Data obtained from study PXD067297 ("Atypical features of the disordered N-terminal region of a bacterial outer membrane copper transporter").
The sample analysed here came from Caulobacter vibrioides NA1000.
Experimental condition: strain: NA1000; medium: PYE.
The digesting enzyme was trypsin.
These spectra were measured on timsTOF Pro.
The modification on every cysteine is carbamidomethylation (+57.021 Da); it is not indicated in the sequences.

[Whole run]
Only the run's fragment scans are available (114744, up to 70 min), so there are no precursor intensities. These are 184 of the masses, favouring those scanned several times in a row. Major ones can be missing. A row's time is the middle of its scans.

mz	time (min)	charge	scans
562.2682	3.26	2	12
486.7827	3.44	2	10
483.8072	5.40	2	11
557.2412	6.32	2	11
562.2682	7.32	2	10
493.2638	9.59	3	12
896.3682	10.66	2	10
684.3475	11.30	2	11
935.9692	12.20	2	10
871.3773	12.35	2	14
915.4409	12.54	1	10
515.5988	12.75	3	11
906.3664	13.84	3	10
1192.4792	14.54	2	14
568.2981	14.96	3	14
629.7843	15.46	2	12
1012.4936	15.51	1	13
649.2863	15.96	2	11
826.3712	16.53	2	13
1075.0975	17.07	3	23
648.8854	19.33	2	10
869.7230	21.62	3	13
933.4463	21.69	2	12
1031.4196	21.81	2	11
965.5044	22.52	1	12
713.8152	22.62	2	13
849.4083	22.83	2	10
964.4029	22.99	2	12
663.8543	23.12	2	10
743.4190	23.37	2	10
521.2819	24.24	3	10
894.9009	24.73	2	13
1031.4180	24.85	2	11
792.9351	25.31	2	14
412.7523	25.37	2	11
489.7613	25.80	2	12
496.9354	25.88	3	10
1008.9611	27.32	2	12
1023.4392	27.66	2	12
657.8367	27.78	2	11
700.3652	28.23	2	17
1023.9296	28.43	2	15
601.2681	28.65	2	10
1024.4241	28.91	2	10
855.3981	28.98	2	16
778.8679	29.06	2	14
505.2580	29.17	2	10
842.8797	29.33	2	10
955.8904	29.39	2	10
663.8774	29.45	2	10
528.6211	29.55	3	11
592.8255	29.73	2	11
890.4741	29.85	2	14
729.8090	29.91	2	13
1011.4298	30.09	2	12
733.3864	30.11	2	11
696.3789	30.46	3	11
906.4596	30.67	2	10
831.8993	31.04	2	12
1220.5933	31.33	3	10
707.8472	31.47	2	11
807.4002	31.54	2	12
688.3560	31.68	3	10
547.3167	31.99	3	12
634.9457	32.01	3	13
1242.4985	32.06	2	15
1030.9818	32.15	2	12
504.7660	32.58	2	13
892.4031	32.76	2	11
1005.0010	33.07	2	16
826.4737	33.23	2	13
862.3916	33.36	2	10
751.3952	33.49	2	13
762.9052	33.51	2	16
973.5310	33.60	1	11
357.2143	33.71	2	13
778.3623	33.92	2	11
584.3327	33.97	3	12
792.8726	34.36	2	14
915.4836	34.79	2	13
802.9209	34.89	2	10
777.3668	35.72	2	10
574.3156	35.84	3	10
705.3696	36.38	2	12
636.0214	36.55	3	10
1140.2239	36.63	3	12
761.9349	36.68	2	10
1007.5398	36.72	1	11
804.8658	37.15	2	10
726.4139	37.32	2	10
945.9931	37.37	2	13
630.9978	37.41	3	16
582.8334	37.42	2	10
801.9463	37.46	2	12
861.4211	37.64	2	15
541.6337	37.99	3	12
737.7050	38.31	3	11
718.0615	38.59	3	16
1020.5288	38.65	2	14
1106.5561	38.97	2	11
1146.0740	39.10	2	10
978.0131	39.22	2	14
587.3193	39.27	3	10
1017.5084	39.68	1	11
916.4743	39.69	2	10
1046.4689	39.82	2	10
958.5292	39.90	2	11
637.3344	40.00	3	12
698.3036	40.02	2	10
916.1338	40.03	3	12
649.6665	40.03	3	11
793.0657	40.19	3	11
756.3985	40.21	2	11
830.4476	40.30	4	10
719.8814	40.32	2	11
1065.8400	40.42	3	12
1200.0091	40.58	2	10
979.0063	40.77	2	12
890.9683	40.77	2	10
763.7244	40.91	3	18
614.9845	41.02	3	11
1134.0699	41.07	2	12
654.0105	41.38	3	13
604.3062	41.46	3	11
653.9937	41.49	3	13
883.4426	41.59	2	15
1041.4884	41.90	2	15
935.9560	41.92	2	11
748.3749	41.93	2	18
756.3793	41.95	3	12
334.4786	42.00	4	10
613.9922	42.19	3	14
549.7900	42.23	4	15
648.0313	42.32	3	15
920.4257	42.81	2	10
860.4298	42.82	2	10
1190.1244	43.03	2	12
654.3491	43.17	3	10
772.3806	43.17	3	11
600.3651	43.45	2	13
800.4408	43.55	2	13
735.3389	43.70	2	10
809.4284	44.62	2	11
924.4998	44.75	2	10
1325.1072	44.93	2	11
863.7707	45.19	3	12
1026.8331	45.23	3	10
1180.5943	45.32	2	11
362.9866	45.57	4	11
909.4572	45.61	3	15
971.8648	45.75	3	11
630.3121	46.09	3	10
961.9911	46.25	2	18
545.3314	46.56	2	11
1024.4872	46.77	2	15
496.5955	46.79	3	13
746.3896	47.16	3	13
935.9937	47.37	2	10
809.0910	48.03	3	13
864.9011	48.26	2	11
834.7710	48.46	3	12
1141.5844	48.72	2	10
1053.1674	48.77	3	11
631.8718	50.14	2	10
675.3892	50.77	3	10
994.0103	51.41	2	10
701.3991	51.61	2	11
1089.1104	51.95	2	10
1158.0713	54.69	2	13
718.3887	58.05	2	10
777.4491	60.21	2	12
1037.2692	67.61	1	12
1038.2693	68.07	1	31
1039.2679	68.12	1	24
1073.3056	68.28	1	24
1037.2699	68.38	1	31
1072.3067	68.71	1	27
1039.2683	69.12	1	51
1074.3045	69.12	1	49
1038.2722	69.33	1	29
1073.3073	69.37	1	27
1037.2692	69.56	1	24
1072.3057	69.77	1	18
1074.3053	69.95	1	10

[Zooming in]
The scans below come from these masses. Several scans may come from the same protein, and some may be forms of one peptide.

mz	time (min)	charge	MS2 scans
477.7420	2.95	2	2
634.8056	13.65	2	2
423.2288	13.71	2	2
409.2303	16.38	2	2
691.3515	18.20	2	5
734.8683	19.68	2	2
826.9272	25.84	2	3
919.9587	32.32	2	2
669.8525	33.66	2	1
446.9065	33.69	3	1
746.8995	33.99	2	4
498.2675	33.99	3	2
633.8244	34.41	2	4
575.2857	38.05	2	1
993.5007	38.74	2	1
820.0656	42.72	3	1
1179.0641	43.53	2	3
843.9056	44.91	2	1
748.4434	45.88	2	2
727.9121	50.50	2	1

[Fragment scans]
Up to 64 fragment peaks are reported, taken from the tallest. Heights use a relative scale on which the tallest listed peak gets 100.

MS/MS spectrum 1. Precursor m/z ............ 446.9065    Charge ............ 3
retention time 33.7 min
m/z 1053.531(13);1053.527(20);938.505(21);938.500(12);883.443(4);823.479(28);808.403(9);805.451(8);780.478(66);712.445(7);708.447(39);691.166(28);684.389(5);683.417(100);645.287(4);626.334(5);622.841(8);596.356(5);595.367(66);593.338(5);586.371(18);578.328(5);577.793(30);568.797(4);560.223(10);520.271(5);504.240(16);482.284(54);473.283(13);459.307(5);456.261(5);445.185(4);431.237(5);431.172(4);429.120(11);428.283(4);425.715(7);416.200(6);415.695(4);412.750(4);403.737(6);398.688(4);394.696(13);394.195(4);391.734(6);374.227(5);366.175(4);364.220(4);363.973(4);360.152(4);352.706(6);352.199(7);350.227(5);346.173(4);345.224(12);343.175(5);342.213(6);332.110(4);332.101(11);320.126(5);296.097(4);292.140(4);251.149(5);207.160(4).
Assignment: ALTDDDLLHVAR
Certainty: high, 99%
From: DUF2336 domain-containing protein (CCNA_02720, A0A0H3CBC6)
Matched peaks:
m/z 332.110: internal TDD
m/z 345.224: y3
m/z 482.284: y4
m/z 577.793: y10²⁺
m/z 595.367: y5
m/z 708.447: y6
m/z 823.479: y7
m/z 938.505: y8
m/z 1053.531: y9

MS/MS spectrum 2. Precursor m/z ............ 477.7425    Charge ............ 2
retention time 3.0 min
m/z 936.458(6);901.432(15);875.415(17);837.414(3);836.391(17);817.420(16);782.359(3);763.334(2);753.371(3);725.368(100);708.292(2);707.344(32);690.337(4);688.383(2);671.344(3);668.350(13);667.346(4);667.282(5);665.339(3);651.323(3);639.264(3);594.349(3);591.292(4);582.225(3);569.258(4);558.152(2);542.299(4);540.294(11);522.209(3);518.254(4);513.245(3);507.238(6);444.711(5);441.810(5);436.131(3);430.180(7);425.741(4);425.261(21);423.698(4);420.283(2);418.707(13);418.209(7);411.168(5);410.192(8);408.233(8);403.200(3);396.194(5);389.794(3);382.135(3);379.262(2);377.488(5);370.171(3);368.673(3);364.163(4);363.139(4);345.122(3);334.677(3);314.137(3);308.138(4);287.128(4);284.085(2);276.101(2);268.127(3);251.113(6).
Assignment: TQGQDHLR
Certainty: high, 99%
From: DUF2336 domain-containing protein (CCNA_02720, A0A0H3CBC6)
Matched peaks:
m/z 334.677: y5²⁺
m/z 408.233: y3-NH3
m/z 418.209: y7-H2O²⁺
m/z 418.707: y7-NH3²⁺
m/z 425.261: y3
m/z 540.294: y4
m/z 651.323: y5-NH3
m/z 667.282: b6
m/z 668.350: y5
m/z 725.368: y6
m/z 763.334: b7-NH3
m/z 836.391: y7-NH3

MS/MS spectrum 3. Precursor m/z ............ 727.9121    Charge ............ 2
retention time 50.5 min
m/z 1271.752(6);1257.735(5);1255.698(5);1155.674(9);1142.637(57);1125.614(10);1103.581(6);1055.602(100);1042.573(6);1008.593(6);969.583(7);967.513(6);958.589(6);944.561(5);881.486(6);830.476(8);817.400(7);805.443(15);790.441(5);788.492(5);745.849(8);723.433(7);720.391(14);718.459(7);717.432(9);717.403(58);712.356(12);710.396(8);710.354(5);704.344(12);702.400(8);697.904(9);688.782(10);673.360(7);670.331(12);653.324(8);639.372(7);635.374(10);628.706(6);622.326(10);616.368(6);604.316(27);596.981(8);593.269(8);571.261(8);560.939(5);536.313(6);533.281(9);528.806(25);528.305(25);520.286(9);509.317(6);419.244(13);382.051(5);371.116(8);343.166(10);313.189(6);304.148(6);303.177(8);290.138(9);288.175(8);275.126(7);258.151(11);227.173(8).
Assignment: AQISPQILANMLR
Certainty: high, 99%
From: DUF2336 domain-containing protein (CCNA_02720, A0A0H3CBC6)
Matched peaks:
m/z 227.173: internal IL
m/z 313.189: b3
m/z 419.244: y3
m/z 528.305: y9²⁺
m/z 528.806: y9²⁺ 13C
m/z 533.281: y4
m/z 604.316: y5
m/z 717.403: y6
m/z 720.391: b7-H2O
m/z 830.476: y7
m/z 1055.602: y9
m/z 1125.614: y10-NH3
m/z 1142.637: y10
m/z 1255.698: y11

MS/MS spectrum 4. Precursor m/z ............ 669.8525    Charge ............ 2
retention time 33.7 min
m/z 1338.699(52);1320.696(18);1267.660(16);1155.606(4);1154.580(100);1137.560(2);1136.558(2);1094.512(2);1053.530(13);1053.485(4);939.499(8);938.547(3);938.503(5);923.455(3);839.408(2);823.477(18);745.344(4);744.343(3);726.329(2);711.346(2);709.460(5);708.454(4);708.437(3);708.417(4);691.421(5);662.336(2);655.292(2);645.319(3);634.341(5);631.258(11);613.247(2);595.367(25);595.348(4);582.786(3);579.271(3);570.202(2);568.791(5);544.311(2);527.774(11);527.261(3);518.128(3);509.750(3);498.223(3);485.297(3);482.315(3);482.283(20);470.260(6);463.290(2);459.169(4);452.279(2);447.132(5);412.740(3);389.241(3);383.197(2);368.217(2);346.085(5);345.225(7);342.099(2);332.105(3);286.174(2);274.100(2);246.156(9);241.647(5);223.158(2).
Same neutral mass as scan 1, at another charge and at about the same time. The peaks in common include scan 1's y3, y4, y5, y6, y7, y8 and y9.
Assignment: ALTDDDLLHVAR
Certainty: high, 99%
From: DUF2336 domain-containing protein (CCNA_02720, A0A0H3CBC6)
Matched peaks:
m/z 246.156: y2
m/z 286.174: b3
m/z 345.225: y3
m/z 383.197: b4-H2O
m/z 447.132: internal TDDD
m/z 459.169: internal DDDL
m/z 482.283: y4
m/z 498.223: b5-H2O
m/z 527.261: y9²⁺
m/z 568.791: y10-H2O²⁺
m/z 595.367: y5
m/z 613.247: b6-H2O
m/z 631.258: b6
m/z 634.341: y11²⁺
m/z 691.421: y6-NH3
m/z 708.454: y6
m/z 726.329: b7-H2O
m/z 744.343: b7
m/z 823.477: y7
m/z 839.408: b8-H2O
m/z 938.503: y8
m/z 1053.530: y9
m/z 1136.558: y10-H2O
m/z 1137.560: y10-NH3
m/z 1154.580: y10
m/z 1267.660: y11
m/z 1338.699: parent

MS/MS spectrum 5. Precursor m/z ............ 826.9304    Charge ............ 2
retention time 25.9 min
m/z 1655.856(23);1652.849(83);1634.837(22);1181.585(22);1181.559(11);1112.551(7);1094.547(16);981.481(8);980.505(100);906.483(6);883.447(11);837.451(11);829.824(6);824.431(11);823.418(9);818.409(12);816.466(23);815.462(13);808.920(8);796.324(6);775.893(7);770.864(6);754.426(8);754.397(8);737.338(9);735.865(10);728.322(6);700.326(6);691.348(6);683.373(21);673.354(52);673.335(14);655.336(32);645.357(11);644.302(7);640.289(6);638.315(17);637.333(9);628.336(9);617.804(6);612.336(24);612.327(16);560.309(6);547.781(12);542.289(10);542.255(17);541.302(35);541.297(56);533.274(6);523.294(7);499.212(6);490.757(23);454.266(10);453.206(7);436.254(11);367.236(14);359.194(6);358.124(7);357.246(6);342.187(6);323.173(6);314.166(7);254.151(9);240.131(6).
Assignment: LASLSSNPEAAAPAEPK
Certainty: high, 99%
From: Small ribosomal subunit protein uS9 (rpsI, B8H554)
Matched peaks:
m/z 254.151: b3-H2O
m/z 359.194: internal ASLS
m/z 367.236: b4-H2O
m/z 454.266: b5-H2O
m/z 490.757: y10²⁺
m/z 523.294: y5-H2O
m/z 541.297: y5
m/z 547.781: y11²⁺
m/z 612.336: y6
m/z 645.357: a7
m/z 655.336: b7-H2O
m/z 673.354: b7
m/z 683.373: y7
m/z 691.348: y14²⁺
m/z 754.397: y8
m/z 818.409: parent-NH3²⁺
m/z 883.447: y9
m/z 980.505: y10
m/z 1094.547: y11
m/z 1112.551: b12
m/z 1181.585: y12
m/z 1652.849: parent

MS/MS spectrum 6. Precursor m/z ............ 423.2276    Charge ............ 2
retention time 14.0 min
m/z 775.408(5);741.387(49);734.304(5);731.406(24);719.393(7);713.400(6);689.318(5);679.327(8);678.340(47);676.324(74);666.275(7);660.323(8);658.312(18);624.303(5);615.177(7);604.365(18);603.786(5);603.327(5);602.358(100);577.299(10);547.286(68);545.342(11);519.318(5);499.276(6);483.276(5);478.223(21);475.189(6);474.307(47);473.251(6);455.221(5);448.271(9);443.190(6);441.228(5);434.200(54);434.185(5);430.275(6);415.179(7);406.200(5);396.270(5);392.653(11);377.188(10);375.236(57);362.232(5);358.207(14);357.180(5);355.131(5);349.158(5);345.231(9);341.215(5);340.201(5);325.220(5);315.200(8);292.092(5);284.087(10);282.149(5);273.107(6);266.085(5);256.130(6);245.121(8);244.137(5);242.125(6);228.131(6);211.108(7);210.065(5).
Assignment: NEGAVLSR
Certainty: high, 99%
From: DUF2336 domain-containing protein (CCNA_02720, A0A0H3CBC6)
Matched peaks:
m/z 284.087: b3-NH3
m/z 357.180: internal EGAV
m/z 358.207: y3-NH3
m/z 375.236: y3
m/z 474.307: y4
m/z 545.342: y5
m/z 602.358: y6
m/z 713.400: y7-H2O
m/z 731.406: y7

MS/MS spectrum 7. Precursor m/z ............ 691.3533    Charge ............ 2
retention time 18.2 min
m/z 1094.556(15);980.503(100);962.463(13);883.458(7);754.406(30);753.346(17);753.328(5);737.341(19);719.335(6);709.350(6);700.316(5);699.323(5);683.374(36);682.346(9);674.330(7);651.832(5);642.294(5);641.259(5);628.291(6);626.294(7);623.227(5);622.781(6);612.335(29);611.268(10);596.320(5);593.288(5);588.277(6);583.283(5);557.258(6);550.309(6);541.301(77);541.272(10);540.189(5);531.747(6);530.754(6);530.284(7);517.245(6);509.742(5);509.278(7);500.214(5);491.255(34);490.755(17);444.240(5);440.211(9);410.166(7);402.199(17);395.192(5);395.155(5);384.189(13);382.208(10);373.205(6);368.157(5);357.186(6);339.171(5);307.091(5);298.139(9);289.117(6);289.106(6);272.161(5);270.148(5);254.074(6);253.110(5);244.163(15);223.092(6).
Relative to scan 5, this peptide measures about 271.15 Da lighter. The peaks in common include scan 5's y5, y6, y7, y8, y9, y10, y10²⁺ and y11. Shifted by that mass: that scan's b7 to 402.199 (b4 here).
Assignment: LSSNPEAAAPAEPK
Certainty: high, 99%
From: Small ribosomal subunit protein uS9 (rpsI, B8H554)
Matched peaks:
m/z 244.163: y2
m/z 270.148: b3-H2O
m/z 298.139: internal PEA
m/z 373.205: y3
m/z 384.189: b4-H2O
m/z 395.192: internal PAEP
m/z 402.199: b4
m/z 440.211: internal PEAAA
m/z 444.240: y4
m/z 490.755: y10²⁺
m/z 541.301: y5
m/z 611.268: b6-NH3
m/z 612.335: y6
m/z 626.294: y13-NH3²⁺
m/z 628.291: b6
m/z 682.346: parent-H2O²⁺
m/z 683.374: y7
m/z 699.323: b7
m/z 753.346: b8-NH3
m/z 754.406: y8
m/z 883.458: y9
m/z 980.503: y10
m/z 1094.556: y11

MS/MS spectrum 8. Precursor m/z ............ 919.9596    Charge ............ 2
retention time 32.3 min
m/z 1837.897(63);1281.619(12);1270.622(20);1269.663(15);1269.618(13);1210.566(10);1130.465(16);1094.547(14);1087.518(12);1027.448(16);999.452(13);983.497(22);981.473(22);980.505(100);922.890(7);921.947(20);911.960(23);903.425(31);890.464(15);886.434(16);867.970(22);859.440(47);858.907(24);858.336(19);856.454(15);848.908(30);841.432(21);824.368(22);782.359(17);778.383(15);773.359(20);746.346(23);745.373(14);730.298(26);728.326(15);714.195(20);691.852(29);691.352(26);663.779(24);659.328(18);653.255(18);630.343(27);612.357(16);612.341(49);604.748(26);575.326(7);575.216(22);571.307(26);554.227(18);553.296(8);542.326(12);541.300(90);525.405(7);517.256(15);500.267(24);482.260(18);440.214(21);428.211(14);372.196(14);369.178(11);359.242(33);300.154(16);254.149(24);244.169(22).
Relative to scan 5, the neutral mass is about 186.06 Da heavier. Shared peaks include scan 5's y5, y6, y10, y11 and y14²⁺.
Assignment: DALASLSSNPEAAAPAEPK
Certainty: fairly high, 90%
From: Small ribosomal subunit protein uS9 (rpsI, B8H554)
Matched peaks:
m/z 244.169: y2
m/z 300.154: b3
m/z 369.178: internal PEAA
m/z 440.214: b5-H2O
m/z 541.300: y5
m/z 553.296: b6-H2O
m/z 571.307: b6
m/z 612.341: y6
m/z 691.352: y14²⁺
m/z 691.852: y14²⁺ 13C
m/z 745.373: b8
m/z 980.505: y10
m/z 1094.547: y11
m/z 1210.566: b13-NH3
m/z 1281.619: b14-NH3

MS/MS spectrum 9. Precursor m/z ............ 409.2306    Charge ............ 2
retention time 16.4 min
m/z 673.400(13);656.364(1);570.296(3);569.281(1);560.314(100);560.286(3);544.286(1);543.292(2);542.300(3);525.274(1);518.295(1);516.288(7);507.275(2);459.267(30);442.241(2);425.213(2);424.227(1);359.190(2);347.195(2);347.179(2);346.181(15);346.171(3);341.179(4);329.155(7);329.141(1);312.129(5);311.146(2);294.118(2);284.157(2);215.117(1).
Assignment: GSITINGR
Certainty: high, 99%
From: Small ribosomal subunit protein uS9 (rpsI, B8H554)
Matched peaks:
m/z 215.117: y2-NH3
m/z 329.155: y3-NH3
m/z 341.179: b4-H2O
m/z 346.181: y3
m/z 359.190: b4
m/z 442.241: y4-NH3
m/z 459.267: y4
m/z 542.300: y5-H2O
m/z 543.292: y5-NH3
m/z 560.314: y5
m/z 656.364: y6-NH3
m/z 673.400: y6

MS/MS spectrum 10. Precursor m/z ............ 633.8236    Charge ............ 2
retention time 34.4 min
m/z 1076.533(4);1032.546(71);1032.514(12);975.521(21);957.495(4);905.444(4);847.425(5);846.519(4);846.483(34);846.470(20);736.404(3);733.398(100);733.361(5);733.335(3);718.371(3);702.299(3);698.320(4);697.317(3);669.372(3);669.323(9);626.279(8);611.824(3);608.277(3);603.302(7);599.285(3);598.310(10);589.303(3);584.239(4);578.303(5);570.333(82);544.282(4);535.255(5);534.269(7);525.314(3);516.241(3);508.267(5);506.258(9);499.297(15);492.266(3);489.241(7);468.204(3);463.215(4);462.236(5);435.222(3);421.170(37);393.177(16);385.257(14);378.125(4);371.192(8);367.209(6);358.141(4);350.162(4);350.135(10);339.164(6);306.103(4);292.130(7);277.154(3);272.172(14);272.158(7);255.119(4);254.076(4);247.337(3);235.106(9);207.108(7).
Assignment: AYGELYANLPR
Certainty: high, 99%
From: DUF2336 domain-containing protein (CCNA_02720, A0A0H3CBC6)
Matched peaks:
m/z 235.106: b2
m/z 272.172: y2
m/z 277.154: y5-NH3²⁺
m/z 292.130: b3
m/z 350.135: internal YGE
m/z 367.209: y6²⁺
m/z 385.257: y3
m/z 393.177: a4
m/z 421.170: b4
m/z 462.236: internal LYAN
m/z 463.215: internal YGEL
m/z 499.297: y4
m/z 508.267: y9-NH3²⁺
m/z 516.241: b5-H2O
m/z 570.333: y5
m/z 589.303: y10-H2O²⁺
m/z 598.310: y10²⁺
m/z 669.323: a6
m/z 697.317: b6
m/z 733.398: y6
m/z 846.483: y7
m/z 975.521: y8
m/z 1032.546: y9

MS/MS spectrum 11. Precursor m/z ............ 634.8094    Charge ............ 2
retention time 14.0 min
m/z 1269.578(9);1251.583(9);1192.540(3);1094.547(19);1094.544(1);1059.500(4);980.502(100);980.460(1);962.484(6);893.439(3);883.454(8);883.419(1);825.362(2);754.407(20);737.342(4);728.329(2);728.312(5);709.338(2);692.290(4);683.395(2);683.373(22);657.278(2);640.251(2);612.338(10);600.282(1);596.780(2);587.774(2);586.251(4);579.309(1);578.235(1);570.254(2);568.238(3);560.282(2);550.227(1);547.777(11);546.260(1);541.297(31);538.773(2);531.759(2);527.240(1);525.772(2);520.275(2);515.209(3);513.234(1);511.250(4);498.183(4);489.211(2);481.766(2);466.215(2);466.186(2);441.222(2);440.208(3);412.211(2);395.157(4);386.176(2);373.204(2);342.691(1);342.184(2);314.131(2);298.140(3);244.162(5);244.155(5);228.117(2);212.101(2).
Compared with scan 7, this peptide measures about 113.09 Da lighter. Recurring here: scan 7's y3, y5, y6, y7, y8, y9, y10 and y11. Moved by the same mass: that scan's b6 to 515.209 (b5 here).
Assignment: SSNPEAAAPAEPK
Certainty: high, 99%
From: Small ribosomal subunit protein uS9 (rpsI, B8H554)
Matched peaks:
m/z 212.101: internal NP
m/z 244.162: y2
m/z 298.140: internal PEA
m/z 342.184: y7²⁺
m/z 373.204: y3
m/z 498.183: b5-NH3
m/z 515.209: b5
m/z 538.773: y11-H2O²⁺
m/z 541.297: y5
m/z 547.777: y11²⁺
m/z 568.238: b6-H2O
m/z 586.251: b6
m/z 612.338: y6
m/z 640.251: b7-NH3
m/z 657.278: b7
m/z 683.373: y7
m/z 728.329: b8
m/z 754.407: y8
m/z 825.362: b9
m/z 883.454: y9
m/z 962.484: y10-H2O
m/z 980.502: y10
m/z 1094.547: y11

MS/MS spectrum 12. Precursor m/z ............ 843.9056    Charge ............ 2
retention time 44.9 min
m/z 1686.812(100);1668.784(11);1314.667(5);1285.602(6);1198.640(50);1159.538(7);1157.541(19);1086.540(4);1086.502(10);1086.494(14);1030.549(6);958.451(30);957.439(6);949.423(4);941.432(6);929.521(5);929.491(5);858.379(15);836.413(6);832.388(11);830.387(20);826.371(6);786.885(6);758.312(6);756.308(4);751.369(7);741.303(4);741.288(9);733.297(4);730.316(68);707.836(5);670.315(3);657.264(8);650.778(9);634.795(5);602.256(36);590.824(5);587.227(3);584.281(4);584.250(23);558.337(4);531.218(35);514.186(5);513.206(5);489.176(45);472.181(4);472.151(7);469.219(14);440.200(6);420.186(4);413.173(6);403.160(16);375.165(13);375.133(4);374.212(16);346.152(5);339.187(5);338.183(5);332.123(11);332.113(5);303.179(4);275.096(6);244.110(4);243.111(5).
Assignment: NAGMDPATLEEALAAGR
Certainty: high, 99%
From: DUF2336 domain-containing protein (CCNA_02720, A0A0H3CBC6)
Matched peaks:
m/z 243.111: b3
m/z 303.179: y3
m/z 374.212: y4
m/z 375.133: internal AGMD
m/z 472.151: b5-NH3
m/z 489.176: b5
m/z 558.337: y6
m/z 590.824: y12-H2O²⁺
m/z 657.264: b7
m/z 730.316: a8
m/z 741.288: b8-NH3
m/z 751.369: y15²⁺
m/z 758.312: b8
m/z 786.885: y16²⁺
m/z 929.491: y9
m/z 1030.549: y10
m/z 1198.640: y12
m/z 1686.812: parent

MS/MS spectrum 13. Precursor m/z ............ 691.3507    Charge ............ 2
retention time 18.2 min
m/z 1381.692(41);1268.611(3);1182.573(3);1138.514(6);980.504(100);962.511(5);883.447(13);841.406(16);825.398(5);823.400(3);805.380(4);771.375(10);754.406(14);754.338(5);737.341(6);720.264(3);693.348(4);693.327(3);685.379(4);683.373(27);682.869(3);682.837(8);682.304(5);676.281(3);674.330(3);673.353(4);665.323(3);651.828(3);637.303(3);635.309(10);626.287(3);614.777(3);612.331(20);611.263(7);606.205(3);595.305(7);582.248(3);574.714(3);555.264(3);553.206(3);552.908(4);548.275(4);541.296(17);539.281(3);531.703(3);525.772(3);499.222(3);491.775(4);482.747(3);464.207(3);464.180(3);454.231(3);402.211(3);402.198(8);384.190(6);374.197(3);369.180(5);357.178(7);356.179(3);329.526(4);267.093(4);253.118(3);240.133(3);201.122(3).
Same precursor as scan 7 and at about the same time. Recurring here: that scan's b4, y5, y6, y7, y8, y9 and y10.
Assignment: LSSNPEAAAPAEPK
Certainty: high, 99%
From: Small ribosomal subunit protein uS9 (rpsI, B8H554)
Matched peaks:
m/z 201.122: b2
m/z 240.133: internal AAP
m/z 356.179: y3-NH3
m/z 384.190: b4-H2O
m/z 402.198: b4
m/z 541.296: y5
m/z 595.305: y6-NH3
m/z 611.263: b6-NH3
m/z 612.331: y6
m/z 626.287: y13-NH3²⁺
m/z 682.304: b7-NH3
m/z 682.837: parent-NH3²⁺
m/z 683.373: y7
m/z 754.406: y8
m/z 823.400: b9-H2O
m/z 841.406: b9
m/z 883.447: y9
m/z 980.504: y10
m/z 1268.611: y13
m/z 1381.692: parent

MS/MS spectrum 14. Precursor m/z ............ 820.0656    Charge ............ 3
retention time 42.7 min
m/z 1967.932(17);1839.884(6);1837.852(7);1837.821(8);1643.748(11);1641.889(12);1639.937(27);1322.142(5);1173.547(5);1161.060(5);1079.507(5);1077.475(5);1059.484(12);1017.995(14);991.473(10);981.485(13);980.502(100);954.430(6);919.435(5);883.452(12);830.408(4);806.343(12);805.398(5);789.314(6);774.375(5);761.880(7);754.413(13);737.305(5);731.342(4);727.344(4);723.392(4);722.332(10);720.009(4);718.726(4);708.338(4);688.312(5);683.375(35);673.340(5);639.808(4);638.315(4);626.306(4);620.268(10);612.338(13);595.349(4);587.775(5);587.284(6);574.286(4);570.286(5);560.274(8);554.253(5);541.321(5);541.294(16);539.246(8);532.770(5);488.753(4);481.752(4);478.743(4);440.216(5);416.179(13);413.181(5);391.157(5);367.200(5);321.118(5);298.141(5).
Relative to scan 8, this peptide measures about 619.27 Da heavier. Recurring here: scan 8's y5, y6 and y10.
Assignment: TDAQGFDALASLSSNPEAAAPAEPK
Certainty: fairly high, 90%
From: Small ribosomal subunit protein uS9 (rpsI, B8H554)
Matched peaks:
m/z 298.141: internal PEA
m/z 416.179: b4
m/z 440.216: internal PEAAA
m/z 481.752: y10-H2O²⁺
m/z 541.294: y5
m/z 612.338: y6
m/z 620.268: b6
m/z 626.306: y13-NH3²⁺
m/z 683.375: y7
m/z 754.413: y8
m/z 761.880: y16-NH3²⁺
m/z 789.314: b8-NH3
m/z 806.343: b8
m/z 883.452: y9
m/z 980.502: y10
m/z 1059.484: b11-H2O
m/z 1077.475: b11
m/z 1173.547: b12-NH3

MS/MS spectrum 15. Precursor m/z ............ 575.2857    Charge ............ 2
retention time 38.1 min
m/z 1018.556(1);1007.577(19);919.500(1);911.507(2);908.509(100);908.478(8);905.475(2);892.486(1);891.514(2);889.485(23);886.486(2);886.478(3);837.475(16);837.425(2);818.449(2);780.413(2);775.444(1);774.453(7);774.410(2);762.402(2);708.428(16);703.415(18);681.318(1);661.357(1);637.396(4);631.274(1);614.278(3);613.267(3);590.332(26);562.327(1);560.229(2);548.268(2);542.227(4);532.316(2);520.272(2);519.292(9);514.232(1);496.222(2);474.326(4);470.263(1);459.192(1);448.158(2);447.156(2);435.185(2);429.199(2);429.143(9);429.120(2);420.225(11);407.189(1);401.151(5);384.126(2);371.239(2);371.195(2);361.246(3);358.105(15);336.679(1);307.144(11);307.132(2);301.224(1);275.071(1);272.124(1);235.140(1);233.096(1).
Assignment: EMDALAVICK
Certainty: high, 99%
From: DUF2336 domain-containing protein (CCNA_02720, A0A0H3CBC6)
Matched peaks:
m/z 233.096: a2
m/z 307.144: y2
m/z 358.105: b3-H2O
m/z 420.225: y3
m/z 429.143: b4-H2O
m/z 447.156: b4
m/z 519.292: y4
m/z 542.227: b5-H2O
m/z 560.229: b5
m/z 590.332: y5
m/z 613.267: b6-H2O
m/z 631.274: b6
m/z 703.415: y6
m/z 774.453: y7
m/z 889.485: y8

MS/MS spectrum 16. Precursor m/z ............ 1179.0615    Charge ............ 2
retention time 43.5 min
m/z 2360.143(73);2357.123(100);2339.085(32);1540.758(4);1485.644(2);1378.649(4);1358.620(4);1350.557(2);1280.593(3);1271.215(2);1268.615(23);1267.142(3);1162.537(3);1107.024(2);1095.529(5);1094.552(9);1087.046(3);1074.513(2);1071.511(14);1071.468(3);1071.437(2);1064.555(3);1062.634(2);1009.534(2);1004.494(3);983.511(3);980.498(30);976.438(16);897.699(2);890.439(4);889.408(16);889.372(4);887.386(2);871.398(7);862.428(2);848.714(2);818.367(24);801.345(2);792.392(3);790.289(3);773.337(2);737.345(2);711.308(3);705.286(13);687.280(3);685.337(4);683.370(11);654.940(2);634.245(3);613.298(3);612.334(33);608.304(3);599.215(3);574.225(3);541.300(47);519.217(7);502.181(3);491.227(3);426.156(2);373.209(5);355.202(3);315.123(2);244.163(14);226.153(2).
Relative to scan 14, the neutral mass is about 101.07 Da lighter. Recurring here: scan 14's y5, y6, y7 and y10. Shifted by that mass: scan 14's b8 to 705.286 (b7 here).
Assignment: DAQGFDALASLSSNPEAAAPAEPK
Certainty: high, 99%
From: Small ribosomal subunit protein uS9 (rpsI, B8H554)
Matched peaks:
m/z 226.153: y2-H2O
m/z 244.163: y2
m/z 355.202: y3-H2O
m/z 373.209: y3
m/z 491.227: a5
m/z 519.217: b5
m/z 541.300: y5
m/z 612.334: y6
m/z 634.245: b6
m/z 683.370: y7
m/z 687.280: b7-H2O
m/z 705.286: b7
m/z 801.345: b8-NH3
m/z 818.367: b8
m/z 871.398: b9-H2O
m/z 889.408: b9
m/z 976.438: b10
m/z 980.498: y10
m/z 1071.511: b11-H2O
m/z 1094.552: y11
m/z 1268.615: y13
m/z 2357.123: parent

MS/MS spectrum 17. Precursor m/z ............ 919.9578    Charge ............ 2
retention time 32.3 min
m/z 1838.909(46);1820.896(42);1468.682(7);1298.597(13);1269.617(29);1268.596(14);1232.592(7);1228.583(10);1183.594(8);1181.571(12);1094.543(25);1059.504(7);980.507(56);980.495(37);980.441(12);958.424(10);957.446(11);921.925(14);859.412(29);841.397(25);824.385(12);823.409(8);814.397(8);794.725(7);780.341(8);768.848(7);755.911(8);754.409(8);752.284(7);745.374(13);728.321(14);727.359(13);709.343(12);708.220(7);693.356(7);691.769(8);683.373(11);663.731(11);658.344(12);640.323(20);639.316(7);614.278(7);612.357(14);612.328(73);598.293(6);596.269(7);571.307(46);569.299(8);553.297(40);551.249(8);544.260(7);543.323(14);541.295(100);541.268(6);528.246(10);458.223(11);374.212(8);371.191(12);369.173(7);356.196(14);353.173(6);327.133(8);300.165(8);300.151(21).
The same precursor as scan 8 and at about the same time. Shared peaks include scan 8's b3, b6, b8, y5, y6, y10 and y11.
Assignment: DALASLSSNPEAAAPAEPK
Certainty: high, 99%
From: Small ribosomal subunit protein uS9 (rpsI, B8H554)
Matched peaks:
m/z 300.151: b3
m/z 369.173: internal PEAA
m/z 371.191: b4
m/z 458.223: b5
m/z 541.295: y5
m/z 553.297: b6-H2O
m/z 571.307: b6
m/z 612.328: y6
m/z 640.323: b7-H2O
m/z 658.344: b7
m/z 683.373: y7
m/z 727.359: b8-H2O
m/z 745.374: b8
m/z 754.409: y8
m/z 841.397: b9-H2O
m/z 859.412: b9
m/z 980.507: y10
m/z 1094.543: y11
m/z 1181.571: y12
m/z 1268.596: y13
m/z 1298.597: b14
m/z 1838.909: parent

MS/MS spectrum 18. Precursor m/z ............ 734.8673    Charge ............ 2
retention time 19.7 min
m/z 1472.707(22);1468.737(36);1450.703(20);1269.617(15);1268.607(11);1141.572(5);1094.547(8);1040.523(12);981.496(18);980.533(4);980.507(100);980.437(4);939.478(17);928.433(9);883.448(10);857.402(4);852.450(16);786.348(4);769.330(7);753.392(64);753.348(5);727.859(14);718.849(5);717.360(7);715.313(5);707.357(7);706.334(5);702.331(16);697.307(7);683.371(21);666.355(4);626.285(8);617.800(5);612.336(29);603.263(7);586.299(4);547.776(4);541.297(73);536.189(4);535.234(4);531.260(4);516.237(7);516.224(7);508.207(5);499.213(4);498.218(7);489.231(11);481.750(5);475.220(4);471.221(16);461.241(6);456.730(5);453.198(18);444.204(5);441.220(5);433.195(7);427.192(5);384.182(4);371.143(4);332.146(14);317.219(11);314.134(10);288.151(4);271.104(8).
Against scan 7, the neutral mass is about 87.03 Da heavier. Recurring here: scan 7's y5, y6, y7, y9, y10 and y11. Moved by the same mass: scan 7's b4 to 489.231 (b5 here), b6 to 715.313 (b7 here), b7 to 786.348 (b8 here).
Assignment: SLSSNPEAAAPAEPK
Certainty: high, 99%
From: Small ribosomal subunit protein uS9 (rpsI, B8H554)
Matched peaks:
m/z 288.151: b3
m/z 471.221: b5-H2O
m/z 481.750: y10-H2O²⁺
m/z 489.231: b5
m/z 541.297: y5
m/z 547.776: y11²⁺
m/z 612.336: y6
m/z 626.285: y13-NH3²⁺
m/z 666.355: y7-NH3
m/z 683.371: y7
m/z 697.307: b7-H2O
m/z 715.313: b7
m/z 769.330: b8-NH3
m/z 786.348: b8
m/z 857.402: b9
m/z 883.448: y9
m/z 928.433: b10
m/z 980.507: y10
m/z 1094.547: y11
m/z 1268.607: y13
m/z 1269.617: y13 13C

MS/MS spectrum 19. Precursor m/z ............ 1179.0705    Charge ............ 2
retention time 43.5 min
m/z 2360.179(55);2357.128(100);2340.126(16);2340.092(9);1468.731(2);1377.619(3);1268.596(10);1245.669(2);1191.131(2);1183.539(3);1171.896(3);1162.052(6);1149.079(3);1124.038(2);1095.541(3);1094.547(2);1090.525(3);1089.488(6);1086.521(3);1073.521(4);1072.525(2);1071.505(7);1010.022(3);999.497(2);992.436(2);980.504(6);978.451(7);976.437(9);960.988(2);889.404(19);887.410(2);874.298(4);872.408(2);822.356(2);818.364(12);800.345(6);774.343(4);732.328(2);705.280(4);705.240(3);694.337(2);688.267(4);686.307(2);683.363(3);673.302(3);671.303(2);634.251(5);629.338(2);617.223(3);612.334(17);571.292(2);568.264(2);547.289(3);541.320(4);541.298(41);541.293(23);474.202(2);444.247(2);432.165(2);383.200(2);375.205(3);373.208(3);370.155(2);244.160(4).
Same precursor as scan 16 and at about the same time. Recurring here: scan 16's b10, y3, y5, y6, y7, y10, y11 and y13.
Assignment: DAQGFDALASLSSNPEAAAPAEPK
Certainty: high, 99%
From: Small ribosomal subunit protein uS9 (rpsI, B8H554)
Matched peaks:
m/z 373.208: y3
m/z 444.247: y4
m/z 541.298: y5
m/z 612.334: y6
m/z 617.223: b6-NH3
m/z 634.251: b6
m/z 683.363: y7
m/z 688.267: b7-NH3
m/z 705.280: b7
m/z 800.345: b8-H2O
m/z 818.364: b8
m/z 889.404: b9
m/z 976.437: b10
m/z 980.504: y10
m/z 1071.505: b11-H2O
m/z 1094.547: y11
m/z 1268.596: y13
m/z 1377.619: b14
m/z 1468.731: y15
m/z 2357.128: parent

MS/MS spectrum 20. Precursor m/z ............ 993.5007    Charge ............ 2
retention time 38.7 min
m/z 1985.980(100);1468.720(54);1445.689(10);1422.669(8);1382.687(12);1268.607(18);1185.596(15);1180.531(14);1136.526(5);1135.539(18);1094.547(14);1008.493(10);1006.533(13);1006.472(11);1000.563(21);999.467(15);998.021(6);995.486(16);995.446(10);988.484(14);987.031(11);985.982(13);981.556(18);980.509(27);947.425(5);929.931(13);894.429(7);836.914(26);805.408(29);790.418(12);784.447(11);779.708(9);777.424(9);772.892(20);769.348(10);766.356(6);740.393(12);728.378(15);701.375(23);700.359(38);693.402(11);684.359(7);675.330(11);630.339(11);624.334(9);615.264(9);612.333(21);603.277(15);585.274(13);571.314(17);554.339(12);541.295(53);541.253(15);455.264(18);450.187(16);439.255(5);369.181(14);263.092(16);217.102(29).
Against scan 8, this peptide measures about 147.08 Da heavier. The peaks in common include that scan's y5, y6, y10 and y11.
Assignment: FDALASLSSNPEAAAPAEPK
Certainty: medium, 80%
From: Small ribosomal subunit protein uS9 (rpsI, B8H554), if the peptide is right
Matched peaks:
m/z 541.295: y5
m/z 612.333: y6
m/z 700.359: b7-H2O
m/z 805.408: b8
m/z 980.509: y10
m/z 988.484: b10-H2O
m/z 1006.472: b10
m/z 1094.547: y11
m/z 1268.607: y13
m/z 1445.689: b15
m/z 1468.720: y15
m/z 1985.980: parent

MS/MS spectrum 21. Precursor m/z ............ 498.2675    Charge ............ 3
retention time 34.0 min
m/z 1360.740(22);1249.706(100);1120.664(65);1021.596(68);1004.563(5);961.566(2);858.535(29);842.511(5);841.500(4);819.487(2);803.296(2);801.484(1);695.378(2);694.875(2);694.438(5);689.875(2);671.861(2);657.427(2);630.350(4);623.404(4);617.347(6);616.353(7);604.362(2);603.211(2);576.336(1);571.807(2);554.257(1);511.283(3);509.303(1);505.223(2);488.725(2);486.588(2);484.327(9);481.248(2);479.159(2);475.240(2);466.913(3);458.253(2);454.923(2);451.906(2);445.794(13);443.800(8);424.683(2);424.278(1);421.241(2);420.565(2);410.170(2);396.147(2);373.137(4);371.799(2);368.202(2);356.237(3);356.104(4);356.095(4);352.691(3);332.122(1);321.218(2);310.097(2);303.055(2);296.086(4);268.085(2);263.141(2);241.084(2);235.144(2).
Assignment: DQEVYFARPVLR
Certainty: high, 99%
From: Small ribosomal subunit protein uS9 (rpsI, B8H554)
Matched peaks:
m/z 235.144: internal VY-CO
m/z 263.141: internal VY
m/z 356.237: y6²⁺
m/z 373.137: b3
m/z 481.248: internal VYFA
m/z 484.327: y4
m/z 616.353: y10-H2O²⁺
m/z 623.404: y5-NH3
m/z 694.438: y6-NH3
m/z 841.500: y7-NH3
m/z 858.535: y7
m/z 1004.563: y8-NH3
m/z 1021.596: y8
m/z 1120.664: y9
m/z 1249.706: y10
m/z 1360.740: y11-NH3

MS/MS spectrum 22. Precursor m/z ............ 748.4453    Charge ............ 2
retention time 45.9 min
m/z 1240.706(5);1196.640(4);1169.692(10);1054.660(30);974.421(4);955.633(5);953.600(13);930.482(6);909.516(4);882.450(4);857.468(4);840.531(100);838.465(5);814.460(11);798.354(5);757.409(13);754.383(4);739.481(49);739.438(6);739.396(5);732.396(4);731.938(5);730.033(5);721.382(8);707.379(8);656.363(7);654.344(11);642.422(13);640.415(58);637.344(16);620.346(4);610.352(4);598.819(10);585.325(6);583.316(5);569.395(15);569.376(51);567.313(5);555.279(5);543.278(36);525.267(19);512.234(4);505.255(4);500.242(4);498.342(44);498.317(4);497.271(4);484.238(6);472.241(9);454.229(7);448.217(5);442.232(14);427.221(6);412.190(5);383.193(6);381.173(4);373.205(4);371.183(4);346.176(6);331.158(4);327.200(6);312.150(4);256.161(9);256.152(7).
Assignment: ALAADTITVAAPILR
Certainty: high, 99%
From: DUF2336 domain-containing protein (CCNA_02720, A0A0H3CBC6)
Matched peaks:
m/z 256.161: b3
m/z 327.200: b4
m/z 442.232: b5
m/z 498.342: y4
m/z 525.267: b6-H2O
m/z 543.278: b6
m/z 569.376: y5
m/z 640.415: y6
m/z 656.363: b7
m/z 739.396: b8-H2O
m/z 739.438: parent-H2O²⁺
m/z 739.481: y7
m/z 757.409: b8
m/z 838.465: b9-H2O
m/z 840.531: y8
m/z 909.516: b10-H2O
m/z 953.600: y9
m/z 1054.660: y10
m/z 1169.692: y11

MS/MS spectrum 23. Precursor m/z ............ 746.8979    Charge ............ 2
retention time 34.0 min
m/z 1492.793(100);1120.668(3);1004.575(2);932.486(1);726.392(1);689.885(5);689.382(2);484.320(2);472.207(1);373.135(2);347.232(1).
The same neutral mass as scan 21, in a different charge state and at about the same time. Shared peaks include that scan's b3, y4 and y9.
Assignment: DQEVYFARPVLR
Certainty: fairly high, 90%
From: Small ribosomal subunit protein uS9 (rpsI, B8H554)
Matched peaks:
m/z 373.135: b3
m/z 472.207: b4
m/z 484.320: y4
m/z 689.382: y11²⁺
m/z 1004.575: y8-NH3
m/z 1120.668: y9
m/z 1492.793: parent

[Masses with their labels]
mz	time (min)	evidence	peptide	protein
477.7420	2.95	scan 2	TQGQDHLR	DUF2336 domain-containing protein (A0A0H3CBC6)
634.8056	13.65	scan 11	SSNPEAAAPAEPK	rpsI
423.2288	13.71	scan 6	NEGAVLSR	DUF2336 domain-containing protein (A0A0H3CBC6)
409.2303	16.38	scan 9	GSITINGR	rpsI
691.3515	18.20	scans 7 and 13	LSSNPEAAAPAEPK	rpsI
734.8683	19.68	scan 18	SLSSNPEAAAPAEPK	rpsI
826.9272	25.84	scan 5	LASLSSNPEAAAPAEPK	rpsI
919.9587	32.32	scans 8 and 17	DALASLSSNPEAAAPAEPK	rpsI
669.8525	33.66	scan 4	ALTDDDLLHVAR	DUF2336 domain-containing protein (A0A0H3CBC6)
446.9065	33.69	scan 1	ALTDDDLLHVAR	DUF2336 domain-containing protein (A0A0H3CBC6)
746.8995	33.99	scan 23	DQEVYFARPVLR	rpsI
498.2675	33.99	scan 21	DQEVYFARPVLR	rpsI
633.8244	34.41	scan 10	AYGELYANLPR	DUF2336 domain-containing protein (A0A0H3CBC6)
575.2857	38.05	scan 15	EMDALAVICK	DUF2336 domain-containing protein (A0A0H3CBC6)
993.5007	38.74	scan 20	FDALASLSSNPEAAAPAEPK (uncertain)	rpsI, if the peptide is right
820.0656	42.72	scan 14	TDAQGFDALASLSSNPEAAAPAEPK	rpsI
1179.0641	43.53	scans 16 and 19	DAQGFDALASLSSNPEAAAPAEPK	rpsI
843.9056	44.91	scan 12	NAGMDPATLEEALAAGR	DUF2336 domain-containing protein (A0A0H3CBC6)
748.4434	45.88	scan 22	ALAADTITVAAPILR	DUF2336 domain-containing protein (A0A0H3CBC6)
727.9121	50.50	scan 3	AQISPQILANMLR	DUF2336 domain-containing protein (A0A0H3CBC6)

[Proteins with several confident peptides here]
- Scans 1, 2, 3, 4, 6, 10, 12, 15 and 22: 8 peptides of DUF2336 domain-containing protein (CCNA_02720, A0A0H3CBC6). These scans cover residues 81-95, 99-118, 149-156, 206-222, 250-262, 292-301 and 330-340 of its 362 residues.
- Scans 5, 7, 8, 9, 11, 13, 14, 16, 17, 18, 19, 21 and 23: 9 peptides of Small ribosomal subunit protein uS9 (rpsI, B8H554). These scans cover residues 2-26 and 53-72 of its 157 residues. Scan 20 may belong here too.